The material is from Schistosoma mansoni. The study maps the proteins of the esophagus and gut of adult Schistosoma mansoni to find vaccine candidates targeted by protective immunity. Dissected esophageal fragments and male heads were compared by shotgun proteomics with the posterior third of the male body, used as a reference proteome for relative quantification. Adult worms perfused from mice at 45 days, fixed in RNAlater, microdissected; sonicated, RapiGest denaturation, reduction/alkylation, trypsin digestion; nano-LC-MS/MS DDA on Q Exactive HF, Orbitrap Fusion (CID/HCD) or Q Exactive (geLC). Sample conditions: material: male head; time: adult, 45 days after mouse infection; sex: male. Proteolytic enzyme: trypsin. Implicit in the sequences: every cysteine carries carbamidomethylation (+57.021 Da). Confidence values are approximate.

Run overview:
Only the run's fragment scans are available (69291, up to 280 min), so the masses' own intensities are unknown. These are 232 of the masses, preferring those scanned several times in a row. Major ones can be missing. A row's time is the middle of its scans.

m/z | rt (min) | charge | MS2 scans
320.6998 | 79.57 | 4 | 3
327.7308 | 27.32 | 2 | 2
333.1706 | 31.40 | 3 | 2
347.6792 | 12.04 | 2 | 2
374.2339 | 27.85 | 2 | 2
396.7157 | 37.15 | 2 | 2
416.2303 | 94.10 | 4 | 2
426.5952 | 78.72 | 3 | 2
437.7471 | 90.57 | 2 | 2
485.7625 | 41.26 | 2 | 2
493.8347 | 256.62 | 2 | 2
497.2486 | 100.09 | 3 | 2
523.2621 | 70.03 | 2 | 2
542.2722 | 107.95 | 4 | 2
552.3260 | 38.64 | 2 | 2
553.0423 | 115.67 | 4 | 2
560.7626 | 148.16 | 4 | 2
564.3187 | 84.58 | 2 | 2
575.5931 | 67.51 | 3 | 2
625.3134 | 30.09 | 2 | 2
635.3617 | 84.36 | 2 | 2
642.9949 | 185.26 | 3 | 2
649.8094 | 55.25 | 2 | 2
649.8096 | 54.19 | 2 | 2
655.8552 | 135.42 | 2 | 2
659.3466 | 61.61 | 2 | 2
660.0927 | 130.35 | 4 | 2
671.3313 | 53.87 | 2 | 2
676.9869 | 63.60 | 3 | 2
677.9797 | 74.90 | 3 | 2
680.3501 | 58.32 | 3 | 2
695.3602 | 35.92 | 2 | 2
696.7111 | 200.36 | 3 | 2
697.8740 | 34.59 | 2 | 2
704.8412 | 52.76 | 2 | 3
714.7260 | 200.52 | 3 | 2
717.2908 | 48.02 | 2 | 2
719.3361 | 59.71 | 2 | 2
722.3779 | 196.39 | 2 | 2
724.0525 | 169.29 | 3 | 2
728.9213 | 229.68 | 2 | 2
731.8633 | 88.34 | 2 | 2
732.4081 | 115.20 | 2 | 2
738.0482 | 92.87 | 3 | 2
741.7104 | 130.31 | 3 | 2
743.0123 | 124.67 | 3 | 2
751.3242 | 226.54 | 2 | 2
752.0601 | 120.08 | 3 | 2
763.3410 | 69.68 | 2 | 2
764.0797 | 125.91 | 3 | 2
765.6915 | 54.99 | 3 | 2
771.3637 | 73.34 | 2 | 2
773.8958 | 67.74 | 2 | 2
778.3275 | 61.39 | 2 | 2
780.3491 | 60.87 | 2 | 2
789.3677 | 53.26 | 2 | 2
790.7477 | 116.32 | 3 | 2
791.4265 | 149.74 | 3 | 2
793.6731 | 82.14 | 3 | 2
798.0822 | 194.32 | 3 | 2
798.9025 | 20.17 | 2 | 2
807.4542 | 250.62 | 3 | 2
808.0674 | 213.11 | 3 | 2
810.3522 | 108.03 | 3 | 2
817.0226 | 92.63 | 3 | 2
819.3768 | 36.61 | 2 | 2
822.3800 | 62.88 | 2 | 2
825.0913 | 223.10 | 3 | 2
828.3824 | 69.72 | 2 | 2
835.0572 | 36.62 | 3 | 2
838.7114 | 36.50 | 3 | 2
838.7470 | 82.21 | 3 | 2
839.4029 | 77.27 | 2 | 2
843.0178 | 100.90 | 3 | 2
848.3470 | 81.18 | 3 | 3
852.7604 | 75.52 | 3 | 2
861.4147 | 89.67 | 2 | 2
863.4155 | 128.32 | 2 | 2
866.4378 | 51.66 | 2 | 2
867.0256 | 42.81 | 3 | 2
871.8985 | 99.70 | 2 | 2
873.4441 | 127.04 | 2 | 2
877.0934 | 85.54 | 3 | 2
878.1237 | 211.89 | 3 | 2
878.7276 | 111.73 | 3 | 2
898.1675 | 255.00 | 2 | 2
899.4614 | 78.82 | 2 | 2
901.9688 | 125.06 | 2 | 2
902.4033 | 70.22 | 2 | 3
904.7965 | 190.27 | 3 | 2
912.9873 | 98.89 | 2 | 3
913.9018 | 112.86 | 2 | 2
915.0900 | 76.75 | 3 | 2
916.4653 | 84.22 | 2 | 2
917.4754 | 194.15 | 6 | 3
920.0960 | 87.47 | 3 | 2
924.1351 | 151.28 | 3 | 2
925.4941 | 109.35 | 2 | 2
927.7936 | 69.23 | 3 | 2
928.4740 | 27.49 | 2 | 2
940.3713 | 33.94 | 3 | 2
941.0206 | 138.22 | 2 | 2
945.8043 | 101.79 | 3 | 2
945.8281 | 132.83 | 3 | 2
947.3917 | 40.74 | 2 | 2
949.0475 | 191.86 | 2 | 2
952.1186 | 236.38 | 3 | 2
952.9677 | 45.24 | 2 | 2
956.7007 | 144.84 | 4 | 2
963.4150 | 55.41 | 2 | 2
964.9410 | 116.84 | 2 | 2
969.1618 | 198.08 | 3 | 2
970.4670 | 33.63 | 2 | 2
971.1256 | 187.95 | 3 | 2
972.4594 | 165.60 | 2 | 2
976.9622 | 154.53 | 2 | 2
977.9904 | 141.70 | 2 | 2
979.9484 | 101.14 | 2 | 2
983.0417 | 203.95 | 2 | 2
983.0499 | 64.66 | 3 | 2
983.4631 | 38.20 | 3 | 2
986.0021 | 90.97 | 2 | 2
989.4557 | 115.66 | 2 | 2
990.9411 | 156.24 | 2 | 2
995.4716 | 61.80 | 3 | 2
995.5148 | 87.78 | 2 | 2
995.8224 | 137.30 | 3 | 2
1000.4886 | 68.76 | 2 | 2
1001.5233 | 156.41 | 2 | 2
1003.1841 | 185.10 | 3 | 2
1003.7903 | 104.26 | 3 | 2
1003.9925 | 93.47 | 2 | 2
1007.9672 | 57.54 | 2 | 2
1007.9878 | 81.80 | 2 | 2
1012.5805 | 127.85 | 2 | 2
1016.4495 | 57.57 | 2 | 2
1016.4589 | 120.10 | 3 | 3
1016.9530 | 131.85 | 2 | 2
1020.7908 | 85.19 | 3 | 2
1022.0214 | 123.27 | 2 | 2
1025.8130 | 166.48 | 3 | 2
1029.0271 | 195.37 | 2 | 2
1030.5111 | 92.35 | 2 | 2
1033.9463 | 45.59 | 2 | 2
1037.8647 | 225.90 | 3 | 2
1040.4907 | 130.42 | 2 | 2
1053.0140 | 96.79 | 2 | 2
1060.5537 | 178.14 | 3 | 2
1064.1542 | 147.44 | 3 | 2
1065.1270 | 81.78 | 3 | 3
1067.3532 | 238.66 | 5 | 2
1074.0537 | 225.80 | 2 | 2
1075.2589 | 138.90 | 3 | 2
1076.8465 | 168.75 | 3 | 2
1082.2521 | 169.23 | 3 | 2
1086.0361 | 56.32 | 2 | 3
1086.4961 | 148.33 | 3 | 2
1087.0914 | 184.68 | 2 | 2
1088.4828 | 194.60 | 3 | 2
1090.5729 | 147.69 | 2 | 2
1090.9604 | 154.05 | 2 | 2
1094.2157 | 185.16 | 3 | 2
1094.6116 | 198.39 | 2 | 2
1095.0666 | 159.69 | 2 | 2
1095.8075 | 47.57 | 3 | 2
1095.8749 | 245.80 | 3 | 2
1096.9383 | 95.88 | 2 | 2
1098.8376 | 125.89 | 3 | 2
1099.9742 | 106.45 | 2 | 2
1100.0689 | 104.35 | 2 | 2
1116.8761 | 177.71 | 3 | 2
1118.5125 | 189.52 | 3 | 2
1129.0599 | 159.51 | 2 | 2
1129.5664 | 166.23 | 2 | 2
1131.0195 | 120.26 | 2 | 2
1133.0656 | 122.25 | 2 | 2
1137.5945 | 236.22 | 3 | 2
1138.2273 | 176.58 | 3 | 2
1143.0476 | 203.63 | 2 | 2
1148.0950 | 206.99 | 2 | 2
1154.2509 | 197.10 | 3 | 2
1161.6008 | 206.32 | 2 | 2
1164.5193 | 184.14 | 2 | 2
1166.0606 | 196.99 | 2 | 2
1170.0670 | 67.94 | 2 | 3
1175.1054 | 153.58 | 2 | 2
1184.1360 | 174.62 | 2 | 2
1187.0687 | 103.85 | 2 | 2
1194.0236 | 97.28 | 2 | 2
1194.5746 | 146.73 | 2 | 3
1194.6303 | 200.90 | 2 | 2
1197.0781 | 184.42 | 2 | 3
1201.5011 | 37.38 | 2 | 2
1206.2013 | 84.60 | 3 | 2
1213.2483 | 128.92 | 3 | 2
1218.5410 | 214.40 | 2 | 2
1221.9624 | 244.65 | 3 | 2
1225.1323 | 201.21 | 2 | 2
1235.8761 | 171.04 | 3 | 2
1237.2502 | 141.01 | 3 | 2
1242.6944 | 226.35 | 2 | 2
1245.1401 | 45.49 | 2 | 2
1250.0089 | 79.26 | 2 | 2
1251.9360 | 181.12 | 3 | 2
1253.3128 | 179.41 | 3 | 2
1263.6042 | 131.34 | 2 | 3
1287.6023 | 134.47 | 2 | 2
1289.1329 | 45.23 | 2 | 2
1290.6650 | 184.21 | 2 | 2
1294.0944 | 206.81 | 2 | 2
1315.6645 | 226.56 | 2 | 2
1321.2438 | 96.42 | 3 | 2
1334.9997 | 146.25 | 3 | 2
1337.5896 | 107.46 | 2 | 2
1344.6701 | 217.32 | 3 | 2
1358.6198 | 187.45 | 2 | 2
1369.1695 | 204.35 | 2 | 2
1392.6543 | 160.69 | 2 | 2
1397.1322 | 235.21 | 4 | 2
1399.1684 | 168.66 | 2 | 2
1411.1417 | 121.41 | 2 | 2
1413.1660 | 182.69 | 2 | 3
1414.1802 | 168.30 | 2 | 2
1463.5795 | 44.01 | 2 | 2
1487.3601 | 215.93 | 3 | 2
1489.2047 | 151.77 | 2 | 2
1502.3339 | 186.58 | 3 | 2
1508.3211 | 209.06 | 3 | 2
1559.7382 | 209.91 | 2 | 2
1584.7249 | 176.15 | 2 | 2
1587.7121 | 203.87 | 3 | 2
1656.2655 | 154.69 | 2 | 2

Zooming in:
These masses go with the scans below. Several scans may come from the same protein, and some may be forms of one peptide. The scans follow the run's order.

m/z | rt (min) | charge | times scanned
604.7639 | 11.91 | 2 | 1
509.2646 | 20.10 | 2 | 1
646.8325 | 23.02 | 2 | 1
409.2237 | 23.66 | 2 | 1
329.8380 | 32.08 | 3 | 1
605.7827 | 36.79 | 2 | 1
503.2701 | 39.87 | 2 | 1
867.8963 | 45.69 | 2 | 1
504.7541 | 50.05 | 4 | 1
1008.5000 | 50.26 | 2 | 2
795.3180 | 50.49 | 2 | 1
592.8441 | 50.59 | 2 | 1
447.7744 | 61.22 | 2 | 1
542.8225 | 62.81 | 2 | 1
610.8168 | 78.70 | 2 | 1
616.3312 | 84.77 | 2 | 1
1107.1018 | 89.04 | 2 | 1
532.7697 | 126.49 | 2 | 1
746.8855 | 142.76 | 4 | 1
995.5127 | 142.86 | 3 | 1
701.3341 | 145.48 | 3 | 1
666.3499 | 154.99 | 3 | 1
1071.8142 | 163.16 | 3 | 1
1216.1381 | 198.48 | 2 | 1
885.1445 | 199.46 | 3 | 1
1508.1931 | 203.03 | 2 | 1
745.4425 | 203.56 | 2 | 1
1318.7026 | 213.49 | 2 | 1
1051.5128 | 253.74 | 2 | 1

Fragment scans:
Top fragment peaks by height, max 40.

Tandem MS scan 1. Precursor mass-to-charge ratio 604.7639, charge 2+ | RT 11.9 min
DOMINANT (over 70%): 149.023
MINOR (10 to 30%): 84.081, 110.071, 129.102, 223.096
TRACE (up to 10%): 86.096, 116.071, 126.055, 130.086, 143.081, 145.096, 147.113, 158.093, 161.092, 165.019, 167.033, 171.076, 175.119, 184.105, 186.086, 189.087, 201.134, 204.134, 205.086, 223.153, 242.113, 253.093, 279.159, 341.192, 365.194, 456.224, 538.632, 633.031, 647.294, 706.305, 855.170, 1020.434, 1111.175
Ions assigned: [(147.113, "y1 +K"), (204.134, "y2 +G"), (341.192, "y3 +H"), (456.224, "y4 +D"), (706.305, "y6 +SY"), (1020.434, "y9 +ANE"), (189.087, "b2 +ST"), (129.102, "y1-H2O"), (130.086, "y1-NH3"), (171.076, "b2-H2O"), (242.113, "b3-H2O"), (161.092, "a2"), (84.081, "immonium K-NH3"), (110.071, "immonium H")]
Potential peptides: {"STANESYDHGK": "confident"}
Protein: Putative universal stress protein (A0A3Q0KE02)

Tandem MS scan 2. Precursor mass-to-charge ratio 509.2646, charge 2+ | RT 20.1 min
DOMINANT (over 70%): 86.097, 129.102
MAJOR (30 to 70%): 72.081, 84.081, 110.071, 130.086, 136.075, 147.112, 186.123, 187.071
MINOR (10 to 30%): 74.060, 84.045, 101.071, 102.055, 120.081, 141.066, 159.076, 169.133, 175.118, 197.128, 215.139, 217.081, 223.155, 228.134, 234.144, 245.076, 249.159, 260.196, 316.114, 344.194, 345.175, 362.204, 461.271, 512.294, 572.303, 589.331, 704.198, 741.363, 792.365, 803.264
Ions assigned: [(147.112, "y1 +K"), (234.144, "y2 +S"), (362.204, "y3 +Q"), (461.271, "y4 +V"), (589.331, "y5 +Q"), (187.071, "b2 +AD"), (316.114, "b3 +E"), (129.102, "y1-H2O"), (130.086, "y1-NH3"), (344.194, "y3-H2O"), (345.175, "y3-NH3"), (572.303, "y5-NH3"), (159.076, "a2"), (217.081, "DE-CO internal"), (228.134, "QV internal"), (245.076, "DE internal"), (72.081, "immonium V"), (84.045, "immonium E-H2O"), (84.081, "immonium K-NH3"), (86.097, "immonium L/I"), (101.071, "immonium Q"), (102.055, "immonium E")]
Potential peptides: {"ADELQVQSK": "confident"}
Protein: Putative synaptobrevin (G4V9V4)

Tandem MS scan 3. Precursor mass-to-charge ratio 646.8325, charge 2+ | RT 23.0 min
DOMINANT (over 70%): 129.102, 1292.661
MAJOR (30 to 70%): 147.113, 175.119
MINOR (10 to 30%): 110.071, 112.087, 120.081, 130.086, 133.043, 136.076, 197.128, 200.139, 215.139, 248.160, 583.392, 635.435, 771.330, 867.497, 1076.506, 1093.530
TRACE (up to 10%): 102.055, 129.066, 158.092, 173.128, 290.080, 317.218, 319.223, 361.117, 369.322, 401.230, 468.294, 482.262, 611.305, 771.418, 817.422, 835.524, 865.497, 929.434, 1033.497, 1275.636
Ions assigned: [(175.119, "y1 +R"), (817.422, "y6"), (1093.530, "y8 +FE"), (611.305, "y9^2 +K"), (200.139, "b2 +AK"), (158.092, "y1-NH3"), (929.434, "y7-NH3"), (1076.506, "y8-NH3"), (1292.661, "prec"), (102.055, "immonium E"), (112.087, "immonium R-NH3"), (120.081, "immonium F")]
Potential peptides: {"AKFEEDEIRR": "fairly confident"}
Protein: Ubx6(Yeast)-related (G4VBJ2)

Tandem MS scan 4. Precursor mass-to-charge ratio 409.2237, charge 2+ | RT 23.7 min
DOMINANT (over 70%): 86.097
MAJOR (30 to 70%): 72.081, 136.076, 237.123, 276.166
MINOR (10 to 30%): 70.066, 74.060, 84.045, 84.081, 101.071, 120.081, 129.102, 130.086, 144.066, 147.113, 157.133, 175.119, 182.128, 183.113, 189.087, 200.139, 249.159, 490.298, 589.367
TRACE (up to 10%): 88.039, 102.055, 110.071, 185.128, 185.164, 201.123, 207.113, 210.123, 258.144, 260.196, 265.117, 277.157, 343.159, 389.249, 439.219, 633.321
Ions assigned: [(175.119, "y1 +R"), (276.166, "y2 +T"), (633.321, "y5 +EID"), (185.128, "b2 +LA"), (157.133, "a2"), (74.060, "immonium T"), (84.045, "immonium E-H2O"), (86.097, "immonium L/I"), (88.039, "immonium D"), (102.055, "immonium E")]
Potential peptides: {"LAEIDTR": "fairly confident"}
Protein: Putative synaptobrevin (G4V9V4)

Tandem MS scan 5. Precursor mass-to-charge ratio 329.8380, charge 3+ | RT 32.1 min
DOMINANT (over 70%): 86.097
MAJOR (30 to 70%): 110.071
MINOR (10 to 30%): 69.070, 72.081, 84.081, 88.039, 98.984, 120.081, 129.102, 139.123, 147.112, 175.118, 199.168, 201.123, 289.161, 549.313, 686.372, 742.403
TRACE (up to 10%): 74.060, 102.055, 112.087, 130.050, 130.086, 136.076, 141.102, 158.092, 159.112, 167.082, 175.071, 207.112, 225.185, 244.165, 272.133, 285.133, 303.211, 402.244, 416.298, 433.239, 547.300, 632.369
Ions assigned: [(175.118, "y1 +R"), (289.161, "y2 +N"), (402.244, "y3 +I"), (549.313, "y4 +F"), (686.372, "y5 +H"), (158.092, "y1-NH3"), (272.133, "y2-NH3"), (88.039, "a1"), (175.071, "a2"), (285.133, "HF internal"), (72.081, "immonium V"), (86.097, "immonium L/I"), (110.071, "immonium H"), (112.087, "immonium R-NH3"), (120.081, "immonium F")]
Potential peptides: {"DSVHFINR": "fairly confident"}
Protein: Sec61 gamma subunit, putative (G4M1B5)

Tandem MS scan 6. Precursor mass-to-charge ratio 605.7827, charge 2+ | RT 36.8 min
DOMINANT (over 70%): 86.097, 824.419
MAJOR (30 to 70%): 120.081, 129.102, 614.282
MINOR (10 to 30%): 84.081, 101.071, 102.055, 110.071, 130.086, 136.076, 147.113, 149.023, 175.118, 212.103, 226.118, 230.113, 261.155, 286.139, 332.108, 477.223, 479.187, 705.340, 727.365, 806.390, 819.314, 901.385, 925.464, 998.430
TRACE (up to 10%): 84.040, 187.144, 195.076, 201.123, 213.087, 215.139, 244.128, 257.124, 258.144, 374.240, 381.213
Ions assigned: [(147.113, "y1 +K"), (261.155, "y2 +N"), (374.240, "y3 +I"), (705.340, "y6 +SED"), (806.390, "y7 +T"), (129.102, "y1-H2O"), (130.086, "y1-NH3"), (244.128, "y2-NH3"), (819.314, "b7-H2O"), (101.071, "a1"), (230.113, "a2"), (332.108, "SED internal"), (84.081, "immonium K-NH3"), (86.097, "immonium L/I"), (102.055, "immonium E"), (120.081, "immonium F")]
Potential peptides: {"QEFTSEDINK": "confident"}
Protein: Ubx6(Yeast)-related (G4VBJ2)

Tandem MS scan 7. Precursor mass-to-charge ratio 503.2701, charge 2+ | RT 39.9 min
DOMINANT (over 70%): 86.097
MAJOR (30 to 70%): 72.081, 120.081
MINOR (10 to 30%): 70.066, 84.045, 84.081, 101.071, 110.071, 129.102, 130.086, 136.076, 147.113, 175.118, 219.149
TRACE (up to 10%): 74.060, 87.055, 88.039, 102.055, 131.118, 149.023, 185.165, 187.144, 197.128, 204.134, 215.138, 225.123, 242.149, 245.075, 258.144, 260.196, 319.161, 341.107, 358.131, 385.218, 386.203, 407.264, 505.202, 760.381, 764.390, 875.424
Ions assigned: [(147.113, "y1 +K"), (260.196, "y2 +L"), (407.264, "y3 +F"), (764.390, "y6 +NDQ"), (242.149, "b2 +IQ"), (129.102, "y1-H2O"), (130.086, "y1-NH3"), (875.424, "y7-NH3"), (225.123, "b2-NH3"), (505.202, "NDQF internal"), (84.045, "immonium Q-NH3"), (84.081, "immonium K-NH3"), (86.097, "immonium L/I"), (87.055, "immonium N"), (88.039, "immonium D"), (101.071, "immonium Q"), (120.081, "immonium F")]
Potential peptides: {"IQNDQFLK": "confident"}
Protein: Putative leucine-rich transmembrane proteins (A0A3Q0KPC2)

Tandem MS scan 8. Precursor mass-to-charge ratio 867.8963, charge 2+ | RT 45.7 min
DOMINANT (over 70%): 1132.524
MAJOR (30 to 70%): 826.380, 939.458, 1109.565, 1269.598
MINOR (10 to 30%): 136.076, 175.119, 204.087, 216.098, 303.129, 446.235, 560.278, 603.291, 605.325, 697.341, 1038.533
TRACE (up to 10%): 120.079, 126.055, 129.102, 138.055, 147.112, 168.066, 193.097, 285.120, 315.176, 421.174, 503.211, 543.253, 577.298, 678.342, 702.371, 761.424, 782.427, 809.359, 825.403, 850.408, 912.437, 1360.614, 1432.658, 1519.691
Ions assigned: [(175.119, "y1 +R"), (446.235, "y4 +PSS"), (560.278, "y5 +N"), (697.341, "y6 +H"), (826.380, "y7 +E"), (939.458, "y8 +I"), (1038.533, "y9 +V"), (1109.565, "y10 +A"), (1269.598, "y11 +C"), (1432.658, "y12 +Y"), (1519.691, "y13 +S"), (216.098, "b2 +TN"), (303.129, "b3 +S"), (543.253, "y5-NH3"), (809.359, "y7-NH3"), (285.120, "b3-H2O"), (136.076, "immonium Y")]
Potential peptides: {"TNSYCAVIEHNPSSR": "confident"}
Protein: Putative leucine-rich transmembrane proteins (A0A3Q0KPC2)

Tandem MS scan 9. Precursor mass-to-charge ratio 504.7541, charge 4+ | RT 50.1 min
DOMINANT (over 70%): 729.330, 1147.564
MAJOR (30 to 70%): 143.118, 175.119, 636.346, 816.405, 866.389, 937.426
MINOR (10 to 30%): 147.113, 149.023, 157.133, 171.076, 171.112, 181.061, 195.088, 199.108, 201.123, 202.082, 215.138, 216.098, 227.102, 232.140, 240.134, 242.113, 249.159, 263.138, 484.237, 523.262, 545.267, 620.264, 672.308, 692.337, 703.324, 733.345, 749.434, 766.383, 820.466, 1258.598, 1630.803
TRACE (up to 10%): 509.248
Ions assigned: [(175.119, "y1 +R"), (509.248, "y4 +GNY"), (672.308, "y5 +Y"), (729.330, "y6 +G"), (866.389, "y7 +H"), (937.426, "y8 +A"), (1147.564, "y10 +PL"), (1630.803, "y14"), (171.112, "b2 +GI"), (1258.598, "y11-H2O"), (240.134, "b3-H2O"), (143.118, "a2"), (195.088, "HG internal"), (199.108, "PE-CO internal"), (201.123, "IS internal"), (216.098, "SQ internal"), (227.102, "PE internal"), (484.237, "PEKE internal")]
Potential peptides: {"GISQPEKEPLAHGYGNYR": "confident"}
Protein: Putative leucine-rich transmembrane proteins (A0A3Q0KPC2)

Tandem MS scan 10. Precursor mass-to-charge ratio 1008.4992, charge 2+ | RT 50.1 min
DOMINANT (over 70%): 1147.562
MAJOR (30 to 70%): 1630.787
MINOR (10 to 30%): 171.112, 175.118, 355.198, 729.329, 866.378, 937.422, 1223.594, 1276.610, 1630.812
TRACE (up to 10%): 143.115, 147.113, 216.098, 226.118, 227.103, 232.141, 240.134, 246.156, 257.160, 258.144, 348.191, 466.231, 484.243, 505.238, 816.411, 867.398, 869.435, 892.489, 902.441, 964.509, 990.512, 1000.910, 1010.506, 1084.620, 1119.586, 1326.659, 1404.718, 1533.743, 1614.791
Same neutral mass as scan 9, in a different charge state and at about the same time. Shared peaks include that scan's b2, y1, y6, y7, y8, y10 and y14.
Ions assigned: [(175.118, "y1 +R"), (729.329, "y6"), (866.378, "y7 +H"), (937.422, "y8 +A"), (1147.562, "y10 +PL"), (1276.610, "y11 +E"), (1533.743, "y13 +EK"), (1630.787, "y14 +P"), (171.112, "b2 +GI"), (258.144, "b3 +S"), (869.435, "b8"), (240.134, "b3-H2O"), (466.231, "b5-NH3"), (216.098, "SQ internal"), (226.118, "QP internal"), (227.103, "PE internal"), (355.198, "PEK internal")]
Potential peptides: {"GISQPEKEPLAHGYGNYR": "confident"}
Protein: Putative leucine-rich transmembrane proteins (A0A3Q0KPC2)

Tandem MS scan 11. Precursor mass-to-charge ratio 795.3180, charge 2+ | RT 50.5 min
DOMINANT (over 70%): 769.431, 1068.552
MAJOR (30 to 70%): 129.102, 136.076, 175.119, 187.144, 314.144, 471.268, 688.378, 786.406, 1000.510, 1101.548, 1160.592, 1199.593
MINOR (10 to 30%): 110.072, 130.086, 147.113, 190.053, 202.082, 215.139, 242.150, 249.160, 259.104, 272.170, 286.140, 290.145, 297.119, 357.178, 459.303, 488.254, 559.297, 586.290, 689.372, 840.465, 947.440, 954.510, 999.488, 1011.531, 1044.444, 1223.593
Ions assigned: [(175.119, "y1 +R"), (290.145, "y2 +D"), (1044.444, "y8"), (190.053, "b1 +(ac)-M(ox)"), (136.076, "immonium Y")]
Potential peptides: {"(ac)-M(ox)NNQYNYQADDR": "fairly confident"}
Protein: Putative synaptobrevin (G4V9V4)

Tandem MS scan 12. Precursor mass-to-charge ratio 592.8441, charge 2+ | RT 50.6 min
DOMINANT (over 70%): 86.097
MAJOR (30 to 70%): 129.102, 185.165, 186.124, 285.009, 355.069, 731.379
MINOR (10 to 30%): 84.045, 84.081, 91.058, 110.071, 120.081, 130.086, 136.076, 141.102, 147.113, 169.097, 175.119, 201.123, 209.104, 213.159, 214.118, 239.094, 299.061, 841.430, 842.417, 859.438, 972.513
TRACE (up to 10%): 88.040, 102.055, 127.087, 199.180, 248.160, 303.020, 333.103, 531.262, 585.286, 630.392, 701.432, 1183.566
Ions assigned: [(175.119, "y1 +R"), (531.262, "y4 +NNQ"), (731.379, "y6 +SL"), (859.438, "y7 +Q"), (972.513, "y8 +I"), (213.159, "b2 +VL"), (841.430, "y7-H2O"), (842.417, "y7-NH3"), (185.165, "a2"), (84.045, "immonium Q-NH3"), (86.097, "immonium L/I")]
Potential peptides: {"VLIQSLNNQR": "fairly confident"}
Protein: Fascin, putative (C4QKQ7)

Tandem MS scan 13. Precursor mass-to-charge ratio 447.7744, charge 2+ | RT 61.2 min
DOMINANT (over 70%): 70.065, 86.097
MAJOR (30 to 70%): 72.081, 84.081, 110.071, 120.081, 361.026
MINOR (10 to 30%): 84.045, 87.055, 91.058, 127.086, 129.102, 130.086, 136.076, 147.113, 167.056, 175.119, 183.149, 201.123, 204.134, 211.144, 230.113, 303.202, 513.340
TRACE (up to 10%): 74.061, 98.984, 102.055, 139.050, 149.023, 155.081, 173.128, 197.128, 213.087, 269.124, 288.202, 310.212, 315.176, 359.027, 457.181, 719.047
Ions assigned: [(147.113, "y1 +K"), (204.134, "y2 +G"), (303.202, "y3 +V"), (513.340, "y5 +PL"), (155.081, "b2 +GP"), (269.124, "b3 +N"), (129.102, "y1-H2O"), (130.086, "y1-NH3"), (127.086, "a2"), (183.149, "IP-CO internal"), (211.144, "IP internal"), (310.212, "PLV internal"), (70.065, "immonium P"), (72.081, "immonium V"), (84.081, "immonium K-NH3"), (86.097, "immonium L/I"), (87.055, "immonium N")]
Potential peptides: {"GPNIPLVGK": "confident"}
Protein: Fascin, putative (C4QKQ7)

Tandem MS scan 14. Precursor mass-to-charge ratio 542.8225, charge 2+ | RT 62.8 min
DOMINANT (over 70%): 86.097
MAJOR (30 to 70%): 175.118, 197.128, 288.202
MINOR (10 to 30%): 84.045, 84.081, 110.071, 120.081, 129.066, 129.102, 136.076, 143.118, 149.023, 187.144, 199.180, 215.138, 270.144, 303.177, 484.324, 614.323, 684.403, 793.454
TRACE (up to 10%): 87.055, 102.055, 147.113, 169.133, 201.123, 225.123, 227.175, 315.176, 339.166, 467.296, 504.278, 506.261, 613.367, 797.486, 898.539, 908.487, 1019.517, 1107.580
Ions assigned: [(175.118, "y1 +R"), (484.324, "y4 +PLV"), (613.367, "y5 +E"), (684.403, "y6 +A"), (797.486, "y7 +L"), (898.539, "y8 +T"), (467.296, "y4-NH3"), (270.144, "b3-H2O"), (84.045, "immonium E-H2O"), (86.097, "immonium L/I"), (102.055, "immonium E")]
Potential peptides: {"VSTLAEPLVR": "confident"}
Protein: Sec61 gamma subunit, putative (G4M1B5)

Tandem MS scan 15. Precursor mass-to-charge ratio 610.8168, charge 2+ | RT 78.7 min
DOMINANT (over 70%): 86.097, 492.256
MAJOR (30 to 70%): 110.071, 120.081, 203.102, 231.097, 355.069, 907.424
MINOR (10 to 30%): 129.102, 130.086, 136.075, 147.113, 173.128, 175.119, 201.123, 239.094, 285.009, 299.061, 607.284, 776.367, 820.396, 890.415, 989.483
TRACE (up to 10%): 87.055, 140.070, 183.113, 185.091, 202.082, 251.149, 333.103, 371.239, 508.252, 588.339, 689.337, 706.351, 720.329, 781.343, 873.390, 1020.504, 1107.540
Ions assigned: [(175.119, "y1 +R"), (492.256, "y4 +GPY"), (607.284, "y5 +D"), (706.351, "y6 +V"), (820.396, "y7 +N"), (907.424, "y8 +S"), (1020.504, "y9 +L"), (1107.540, "y10 +S"), (201.123, "b2 +LS"), (183.113, "b2-H2O"), (173.128, "a2"), (202.082, "SN internal"), (86.097, "immonium L/I"), (87.055, "immonium N"), (136.075, "immonium Y")]
Potential peptides: {"LSLSNVDGPYR": "confident"}
Protein: Putative leucine-rich transmembrane proteins (A0A3Q0KPC2)

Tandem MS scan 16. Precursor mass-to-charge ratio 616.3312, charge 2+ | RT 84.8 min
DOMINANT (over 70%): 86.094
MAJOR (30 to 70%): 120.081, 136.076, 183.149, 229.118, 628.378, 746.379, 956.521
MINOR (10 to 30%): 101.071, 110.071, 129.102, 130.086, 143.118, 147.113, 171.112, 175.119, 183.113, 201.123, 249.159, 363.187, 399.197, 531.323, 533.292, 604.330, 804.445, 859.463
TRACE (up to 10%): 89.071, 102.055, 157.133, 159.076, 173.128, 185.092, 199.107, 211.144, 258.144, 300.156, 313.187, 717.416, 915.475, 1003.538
Ions assigned: [(147.113, "y1 +K"), (363.187, "y3 +SE"), (533.292, "y5 +GL"), (604.330, "y6 +A"), (717.416, "y7 +L"), (804.445, "y8 +S"), (1003.538, "y10 +AQ"), (229.118, "b2 +LD"), (300.156, "b3 +A"), (129.102, "y1-H2O"), (130.086, "y1-NH3"), (258.144, "y2-H2O"), (915.475, "y9-NH3"), (201.123, "a2"), (143.118, "GL-CO internal"), (171.112, "GL internal"), (101.071, "immonium Q"), (102.055, "immonium E")]
Potential peptides: {"LDAQSLAGLSEK": "confident"}
Protein: Putative leucine-rich transmembrane proteins (A0A3Q0KPC2)

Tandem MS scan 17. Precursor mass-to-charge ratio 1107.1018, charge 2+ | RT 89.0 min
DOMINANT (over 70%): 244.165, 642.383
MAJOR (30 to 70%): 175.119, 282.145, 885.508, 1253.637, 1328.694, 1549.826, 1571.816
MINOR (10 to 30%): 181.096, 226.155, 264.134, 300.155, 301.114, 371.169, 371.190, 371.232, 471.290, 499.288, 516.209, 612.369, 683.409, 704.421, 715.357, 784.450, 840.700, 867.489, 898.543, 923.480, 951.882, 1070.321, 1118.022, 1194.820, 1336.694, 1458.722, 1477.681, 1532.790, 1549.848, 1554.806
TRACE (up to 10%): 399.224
Ions assigned: [(244.165, "y2 +PK"), (642.383, "y6"), (1328.694, "y13"), (499.288, "b5"), (612.369, "b6 +L"), (683.409, "b7 +A"), (784.450, "b8 +T"), (885.508, "b9 +T"), (1458.722, "b15"), (1571.816, "b16 +L"), (226.155, "y2-H2O"), (867.489, "b9-H2O"), (1253.637, "b13-NH3"), (1554.806, "b16-NH3"), (471.290, "a5"), (282.145, "GEL-H2O internal"), (300.155, "GEL internal"), (371.190, "AGEL internal"), (399.224, "TSLP internal")]
Potential peptides: {"KAGELLATTPSNSTSLPTTVPK": "fairly confident"}
Protein: Ubx6(Yeast)-related (G4VBJ2)

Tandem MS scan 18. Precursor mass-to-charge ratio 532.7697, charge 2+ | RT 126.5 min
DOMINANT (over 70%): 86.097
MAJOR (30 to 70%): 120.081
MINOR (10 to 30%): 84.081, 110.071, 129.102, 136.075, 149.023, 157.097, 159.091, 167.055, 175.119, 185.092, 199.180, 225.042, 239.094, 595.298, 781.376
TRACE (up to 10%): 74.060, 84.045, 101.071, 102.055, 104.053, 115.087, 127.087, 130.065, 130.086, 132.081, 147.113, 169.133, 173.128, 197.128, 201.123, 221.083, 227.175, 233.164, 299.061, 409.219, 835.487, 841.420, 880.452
Ions assigned: [(175.119, "y1 +R"), (409.219, "y3 +SF"), (595.298, "y4 +W"), (781.376, "y5 +W"), (880.452, "y6 +V"), (185.092, "b2 +SP"), (157.097, "a2"), (120.081, "immonium F"), (159.091, "immonium W")]
Potential peptides: {"SPVWWSFR": "confident"}
Protein: Fascin, putative (C4QKQ7)

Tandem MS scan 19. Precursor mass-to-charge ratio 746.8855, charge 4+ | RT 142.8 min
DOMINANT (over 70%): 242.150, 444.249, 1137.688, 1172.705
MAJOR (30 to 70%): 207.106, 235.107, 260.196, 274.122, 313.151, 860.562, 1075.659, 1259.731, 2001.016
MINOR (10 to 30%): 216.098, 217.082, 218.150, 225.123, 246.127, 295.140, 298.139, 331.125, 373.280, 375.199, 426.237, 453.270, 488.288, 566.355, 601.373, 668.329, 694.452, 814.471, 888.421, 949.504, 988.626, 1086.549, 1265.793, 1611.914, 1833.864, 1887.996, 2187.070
Ions assigned: [(218.150, "y2 +AK"), (444.249, "y4 +PE"), (814.471, "y7 +ELK"), (1137.688, "y10 +PLI"), (1265.793, "y11 +K"), (1611.914, "y14 +CSV"), (2001.016, "y17 +NCD"), (2187.070, "y18 +W"), (242.150, "b2 +IQ"), (426.237, "y4-H2O"), (225.123, "b2-NH3"), (668.329, "b6-NH3"), (298.139, "PEA internal"), (331.125, "SEN internal"), (453.270, "PLIE internal"), (566.355, "PLIEL internal"), (694.452, "PLIELK internal")]
Potential peptides: {"IQLSENLWNCDCSVKPLIELKPEAK": "fairly confident"}
Protein: Putative leucine-rich transmembrane proteins (A0A3Q0KPC2)

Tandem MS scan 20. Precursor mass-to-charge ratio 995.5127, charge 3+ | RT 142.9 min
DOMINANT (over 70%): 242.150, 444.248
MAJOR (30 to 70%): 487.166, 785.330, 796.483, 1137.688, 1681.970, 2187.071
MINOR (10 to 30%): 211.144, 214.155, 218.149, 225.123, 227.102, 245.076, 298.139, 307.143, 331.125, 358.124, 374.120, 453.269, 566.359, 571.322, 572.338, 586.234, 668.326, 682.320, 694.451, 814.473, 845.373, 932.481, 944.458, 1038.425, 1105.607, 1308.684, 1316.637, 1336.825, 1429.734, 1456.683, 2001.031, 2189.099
Same neutral mass as scan 19, in a different charge state and at about the same time. The peaks in common include scan 19's b2, y2, y4, y7, y10, y17 and y18.
Ions assigned: [(218.149, "y2 +AK"), (444.248, "y4 +PE"), (572.338, "y5 +K"), (814.473, "y7 +EL"), (1137.688, "y10 +PLI"), (2001.031, "y17"), (2187.071, "y18 +W"), (242.150, "b2 +IQ"), (225.123, "b2-NH3"), (668.326, "b6-NH3"), (214.155, "a2"), (211.144, "PL internal"), (227.102, "PE internal"), (298.139, "PEA internal"), (331.125, "SEN internal"), (453.269, "PLIE internal"), (694.451, "PLIELK internal")]
Potential peptides: {"IQLSENLWNCDCSVKPLIELKPEAK": "fairly confident"}
Protein: Putative leucine-rich transmembrane proteins (A0A3Q0KPC2)

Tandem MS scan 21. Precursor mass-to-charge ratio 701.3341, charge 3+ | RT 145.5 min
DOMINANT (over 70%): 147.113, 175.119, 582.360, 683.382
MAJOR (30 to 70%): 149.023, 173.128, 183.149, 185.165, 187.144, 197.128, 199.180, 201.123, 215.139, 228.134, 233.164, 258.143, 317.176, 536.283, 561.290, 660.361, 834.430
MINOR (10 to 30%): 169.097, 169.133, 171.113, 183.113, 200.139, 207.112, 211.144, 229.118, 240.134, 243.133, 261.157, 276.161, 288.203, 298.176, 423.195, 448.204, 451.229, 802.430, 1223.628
Ions assigned: [(147.113, "y1 +K"), (448.204, "y4 +GDE"), (561.290, "y5 +L"), (660.361, "y6 +V"), (423.195, "b4"), (536.283, "b5 +I"), (258.143, "a3")]
Potential peptides: {"DGLHILDSSENFNVLGDEK": "fairly confident"}
Protein: Putative brefeldin A-inhibited guanine nucleotide-exchange protein (A0A3Q0KMF2)

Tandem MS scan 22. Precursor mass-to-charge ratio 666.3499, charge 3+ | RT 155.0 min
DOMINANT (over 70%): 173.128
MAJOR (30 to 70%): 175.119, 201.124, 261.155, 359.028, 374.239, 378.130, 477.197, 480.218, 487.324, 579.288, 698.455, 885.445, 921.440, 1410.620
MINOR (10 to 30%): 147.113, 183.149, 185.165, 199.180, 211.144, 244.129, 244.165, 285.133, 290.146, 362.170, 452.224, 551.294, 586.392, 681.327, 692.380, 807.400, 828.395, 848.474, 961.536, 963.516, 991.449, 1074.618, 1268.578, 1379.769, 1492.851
Ions assigned: [(147.113, "y1 +K"), (261.155, "y2 +N"), (374.239, "y3 +L"), (487.324, "y4 +I"), (244.165, "y4^2"), (586.392, "y5 +V"), (963.516, "y8 +DDF"), (480.218, "b4"), (579.288, "b5 +V"), (290.146, "b5^2"), (692.380, "b6 +L"), (807.400, "b7 +D"), (921.440, "b8 +N"), (244.129, "y2-NH3"), (452.224, "b8-H2O^2"), (551.294, "a5"), (362.170, "DFV internal"), (378.130, "DDF internal"), (477.197, "DDFV internal")]
Potential peptides: {"INDHVLDNIDDFVILNK": "confident"}
Protein: Putative leucine-rich transmembrane proteins (A0A3Q0KPC2)

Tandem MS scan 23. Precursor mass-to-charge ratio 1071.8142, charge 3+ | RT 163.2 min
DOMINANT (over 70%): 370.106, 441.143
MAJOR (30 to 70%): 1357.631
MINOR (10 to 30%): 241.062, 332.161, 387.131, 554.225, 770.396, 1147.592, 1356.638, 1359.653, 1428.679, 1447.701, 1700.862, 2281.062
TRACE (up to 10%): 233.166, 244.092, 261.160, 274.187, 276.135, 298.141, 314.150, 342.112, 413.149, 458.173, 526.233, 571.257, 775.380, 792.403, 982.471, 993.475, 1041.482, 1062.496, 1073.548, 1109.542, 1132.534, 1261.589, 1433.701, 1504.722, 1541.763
Ions assigned: none
Potential peptides: not identified

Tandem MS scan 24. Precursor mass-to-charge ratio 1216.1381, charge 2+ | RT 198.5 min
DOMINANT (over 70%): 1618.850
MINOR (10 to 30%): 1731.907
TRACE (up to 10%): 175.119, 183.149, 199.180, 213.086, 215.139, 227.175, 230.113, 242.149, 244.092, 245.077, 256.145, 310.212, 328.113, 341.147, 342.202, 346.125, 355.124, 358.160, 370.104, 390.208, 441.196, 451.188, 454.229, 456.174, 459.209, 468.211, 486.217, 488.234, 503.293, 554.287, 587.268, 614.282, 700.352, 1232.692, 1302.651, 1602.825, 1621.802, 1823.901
Ions assigned: [(175.119, "y1 +R"), (390.208, "y3 +TN"), (503.293, "y4 +L"), (1232.692, "y10"), (1618.850, "y14"), (1731.907, "y15 +L"), (227.175, "b2 +LI"), (342.202, "b3 +D"), (700.352, "b6 +ETQ"), (554.287, "b5-H2O"), (199.180, "a2"), (215.139, "LT internal"), (230.113, "TQ internal"), (242.149, "QL internal"), (245.077, "DE internal"), (328.113, "DET-H2O internal"), (346.125, "DET internal"), (358.160, "IDE internal"), (459.209, "IDET internal")]
Potential peptides: {"LIDETQLPSSDELFNIILTNR": "fairly confident"}
Protein: Fascin, putative (C4QKQ7)

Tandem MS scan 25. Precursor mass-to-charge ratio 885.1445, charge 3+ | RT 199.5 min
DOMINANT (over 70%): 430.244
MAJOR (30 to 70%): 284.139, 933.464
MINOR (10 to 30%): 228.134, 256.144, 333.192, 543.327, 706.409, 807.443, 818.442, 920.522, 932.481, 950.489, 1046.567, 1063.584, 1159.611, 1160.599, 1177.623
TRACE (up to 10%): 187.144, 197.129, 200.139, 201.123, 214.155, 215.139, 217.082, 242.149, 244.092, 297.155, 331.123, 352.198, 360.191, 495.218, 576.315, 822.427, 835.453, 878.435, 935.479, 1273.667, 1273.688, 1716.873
Ions assigned: [(333.192, "y2 +WK"), (430.244, "y3 +P"), (543.327, "y4 +I"), (807.443, "y6 +TY"), (920.522, "y7 +L"), (242.149, "b2 +QL"), (835.453, "b7"), (950.489, "b8 +D"), (1063.584, "b9 +I"), (1177.623, "b10 +N"), (576.315, "b5-NH3"), (818.442, "b7-NH3"), (932.481, "b8-H2O"), (933.464, "b8-NH3"), (1159.611, "b10-H2O"), (1160.599, "b10-NH3"), (1273.688, "b11-NH3"), (1716.873, "b15-NH3"), (214.155, "a2"), (187.144, "LT-CO internal"), (197.129, "LT-H2O internal"), (200.139, "IN-CO internal"), (201.123, "LS internal"), (215.139, "LT internal"), (217.082, "SE internal"), (228.134, "IN internal"), (244.092, "EN internal"), (256.144, "PW-CO internal"), (284.139, "PW internal"), (331.123, "SEN internal"), (352.198, "LTH internal"), (495.218, "HLED internal")]
Potential peptides: {"QLLTHLEDINLSENLLTYIPWK": "fairly confident"}
Protein: Putative leucine-rich transmembrane proteins (A0A3Q0KPC2)

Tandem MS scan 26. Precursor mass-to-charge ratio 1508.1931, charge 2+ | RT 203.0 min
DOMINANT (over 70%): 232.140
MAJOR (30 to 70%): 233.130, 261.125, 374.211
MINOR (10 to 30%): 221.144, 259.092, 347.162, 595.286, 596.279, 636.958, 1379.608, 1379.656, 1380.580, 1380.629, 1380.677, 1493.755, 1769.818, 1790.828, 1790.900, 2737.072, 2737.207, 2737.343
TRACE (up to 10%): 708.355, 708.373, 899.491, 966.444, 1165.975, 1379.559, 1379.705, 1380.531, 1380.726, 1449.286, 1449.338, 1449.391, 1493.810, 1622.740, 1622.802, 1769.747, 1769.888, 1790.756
Ions assigned: [(232.140, "y2 +GR"), (347.162, "y3 +D"), (595.286, "y5 +TF"), (708.373, "y6 +L"), (966.444, "y8 +EE"), (1379.656, "y12"), (261.125, "b2 +M(ox)I"), (374.211, "b3 +I"), (2737.207, "y24-H2O"), (233.130, "a2"), (259.092, "EE internal")]
Potential peptides: {"M(ox)IIGDEELDQSFELGQEVEELTFDGR": "fairly confident"}
Protein: Putative fatty acid binding protein (G4VCN1)

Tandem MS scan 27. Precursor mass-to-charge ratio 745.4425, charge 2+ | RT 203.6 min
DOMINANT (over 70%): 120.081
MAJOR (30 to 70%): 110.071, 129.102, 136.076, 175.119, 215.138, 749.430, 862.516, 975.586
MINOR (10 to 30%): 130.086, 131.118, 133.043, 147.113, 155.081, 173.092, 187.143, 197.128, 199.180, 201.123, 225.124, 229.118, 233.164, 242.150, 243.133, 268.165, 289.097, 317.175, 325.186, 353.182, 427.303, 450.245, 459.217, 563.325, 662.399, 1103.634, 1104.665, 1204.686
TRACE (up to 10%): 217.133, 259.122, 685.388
Ions assigned: [(175.119, "y1 +R"), (450.245, "y3 +FQ"), (563.325, "y4 +L"), (662.399, "y5 +V"), (749.430, "y6 +S"), (862.516, "y7 +I"), (975.586, "y8 +I"), (1204.686, "y10 +TQ"), (173.092, "b2 +AT"), (155.081, "b2-H2O"), (268.165, "b3-H2O"), (187.143, "TL-CO internal"), (197.128, "TL-H2O internal"), (201.123, "IS internal"), (215.138, "TL internal"), (242.150, "QI internal"), (120.081, "immonium F")]
Potential peptides: {"ATLTQIISVLFQR": "confident"}
Protein: Putative brefeldin A-inhibited guanine nucleotide-exchange protein (A0A3Q0KMF2)

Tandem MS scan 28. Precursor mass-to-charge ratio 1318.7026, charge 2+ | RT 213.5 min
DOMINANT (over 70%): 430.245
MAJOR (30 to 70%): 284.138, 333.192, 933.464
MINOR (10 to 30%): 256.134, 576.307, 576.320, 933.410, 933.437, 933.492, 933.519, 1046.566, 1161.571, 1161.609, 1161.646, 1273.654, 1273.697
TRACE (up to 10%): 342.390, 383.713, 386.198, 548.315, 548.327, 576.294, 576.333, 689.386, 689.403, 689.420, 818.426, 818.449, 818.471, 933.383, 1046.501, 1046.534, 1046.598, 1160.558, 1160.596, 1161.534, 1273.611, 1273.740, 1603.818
Against scan 25, this peptide measures about 17.02 Da lighter. Shared peaks include that scan's y2 and y3. Moved by the same mass: that scan's b7 to 818.449, b8 to 933.464, b9 to 1046.566, b10 to 1160.596.
Ions assigned: [(333.192, "y2 +WK"), (430.245, "y3 +P"), (576.320, "b5"), (689.403, "b6 +L"), (818.449, "b7 +E"), (933.464, "b8 +D"), (1046.566, "b9 +I"), (1160.596, "b10 +N"), (1273.697, "b11 +L"), (1603.818, "b14 +SEN"), (548.327, "a5")]
Potential peptides: {"(pyro)-QLLTHLEDINLSENLLTYIPWK": "fairly confident"}
Protein: Putative leucine-rich transmembrane proteins (A0A3Q0KPC2)

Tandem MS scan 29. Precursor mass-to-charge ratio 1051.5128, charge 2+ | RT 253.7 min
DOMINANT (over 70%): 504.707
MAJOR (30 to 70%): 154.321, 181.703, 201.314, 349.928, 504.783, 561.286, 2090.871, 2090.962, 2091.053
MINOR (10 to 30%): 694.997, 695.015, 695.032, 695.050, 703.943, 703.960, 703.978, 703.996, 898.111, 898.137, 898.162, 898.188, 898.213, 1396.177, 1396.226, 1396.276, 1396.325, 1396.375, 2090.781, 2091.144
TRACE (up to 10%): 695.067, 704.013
Ions assigned: [(561.286, "y5")]
Potential peptides: {"DGLHILDSSENFNVLGDEK": "tentative"}
Protein: Putative brefeldin A-inhibited guanine nucleotide-exchange protein (A0A3Q0KMF2), if the peptide is right

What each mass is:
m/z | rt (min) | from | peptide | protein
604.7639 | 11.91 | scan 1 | STANESYDHGK | Putative universal stress protein (A0A3Q0KE02)
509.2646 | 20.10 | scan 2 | ADELQVQSK | Putative synaptobrevin (G4V9V4)
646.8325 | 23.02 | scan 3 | AKFEEDEIRR | Ubx6(Yeast)-related (G4VBJ2)
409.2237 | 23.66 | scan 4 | LAEIDTR | Putative synaptobrevin (G4V9V4)
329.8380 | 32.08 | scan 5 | DSVHFINR | Sec61 gamma subunit, putative (G4M1B5)
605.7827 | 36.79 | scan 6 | QEFTSEDINK | Ubx6(Yeast)-related (G4VBJ2)
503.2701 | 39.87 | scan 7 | IQNDQFLK | Putative leucine-rich transmembrane proteins (A0A3Q0KPC2)
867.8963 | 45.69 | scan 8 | TNSYCAVIEHNPSSR | Putative leucine-rich transmembrane proteins (A0A3Q0KPC2)
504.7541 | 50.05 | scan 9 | GISQPEKEPLAHGYGNYR | Putative leucine-rich transmembrane proteins (A0A3Q0KPC2)
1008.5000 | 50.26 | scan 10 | GISQPEKEPLAHGYGNYR | Putative leucine-rich transmembrane proteins (A0A3Q0KPC2)
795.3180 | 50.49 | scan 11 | (ac)-M(ox)NNQYNYQADDR | Putative synaptobrevin (G4V9V4)
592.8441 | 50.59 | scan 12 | VLIQSLNNQR | Fascin, putative (C4QKQ7)
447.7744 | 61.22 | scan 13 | GPNIPLVGK | Fascin, putative (C4QKQ7)
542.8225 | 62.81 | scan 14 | VSTLAEPLVR | Sec61 gamma subunit, putative (G4M1B5)
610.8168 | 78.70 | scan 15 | LSLSNVDGPYR | Putative leucine-rich transmembrane proteins (A0A3Q0KPC2)
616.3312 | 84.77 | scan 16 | LDAQSLAGLSEK | Putative leucine-rich transmembrane proteins (A0A3Q0KPC2)
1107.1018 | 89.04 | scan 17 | KAGELLATTPSNSTSLPTTVPK | Ubx6(Yeast)-related (G4VBJ2)
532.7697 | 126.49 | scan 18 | SPVWWSFR | Fascin, putative (C4QKQ7)
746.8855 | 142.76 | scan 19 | IQLSENLWNCDCSVKPLIELKPEAK | Putative leucine-rich transmembrane proteins (A0A3Q0KPC2)
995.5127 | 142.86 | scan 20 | IQLSENLWNCDCSVKPLIELKPEAK | Putative leucine-rich transmembrane proteins (A0A3Q0KPC2)
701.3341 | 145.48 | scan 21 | DGLHILDSSENFNVLGDEK | Putative brefeldin A-inhibited guanine nucleotide-exchange protein (A0A3Q0KMF2)
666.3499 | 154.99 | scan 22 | INDHVLDNIDDFVILNK | Putative leucine-rich transmembrane proteins (A0A3Q0KPC2)
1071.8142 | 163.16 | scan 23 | unknown | -
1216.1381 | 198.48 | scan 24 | LIDETQLPSSDELFNIILTNR | Fascin, putative (C4QKQ7)
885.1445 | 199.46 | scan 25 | QLLTHLEDINLSENLLTYIPWK | Putative leucine-rich transmembrane proteins (A0A3Q0KPC2)
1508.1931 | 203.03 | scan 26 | M(ox)IIGDEELDQSFELGQEVEELTFDGR | Putative fatty acid binding protein (G4VCN1)
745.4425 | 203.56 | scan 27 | ATLTQIISVLFQR | Putative brefeldin A-inhibited guanine nucleotide-exchange protein (A0A3Q0KMF2)
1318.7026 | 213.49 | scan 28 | (pyro)-QLLTHLEDINLSENLLTYIPWK | Putative leucine-rich transmembrane proteins (A0A3Q0KPC2)
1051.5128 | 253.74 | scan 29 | DGLHILDSSENFNVLGDEK (uncertain) | Putative brefeldin A-inhibited guanine nucleotide-exchange protein (A0A3Q0KMF2), if the peptide is right

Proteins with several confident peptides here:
- Scans 2, 4 and 11: 3 peptides of Putative synaptobrevin (G4V9V4). These scans cover residues 1-12 and 41-56 of its 101 residues.
- Scans 3, 6 and 17: 3 peptides of Ubx6(Yeast)-related (G4VBJ2). These scans cover residues 152-161, 195-216 and 276-285 of its 305 residues.
- Scans 5 and 14: 2 peptides of Sec61 gamma subunit, putative (G4M1B5). These scans cover residues 4-13 and 17-24 of its 68 residues.
- Scans 7, 8, 9, 10, 15, 16, 19, 20, 22, 25 and 28: 8 peptides of Putative leucine-rich transmembrane proteins (A0A3Q0KPC2). These scans cover residues 116-138, 144-160, 180-201, 207-239, 385-399 and 417-434 of its 438 residues.
- Scans 12, 13, 18 and 24: 4 peptides of Fascin, putative (C4QKQ7). These scans cover residues 127-134, 191-199, 455-475 and 576-585 of its 618 residues.
- Scans 21 and 27: 2 peptides of Putative brefeldin A-inhibited guanine nucleotide-exchange protein (A0A3Q0KMF2). These scans cover residues 247-259 and 1921-1939 of its 2154 residues. Scan 29 may belong here too.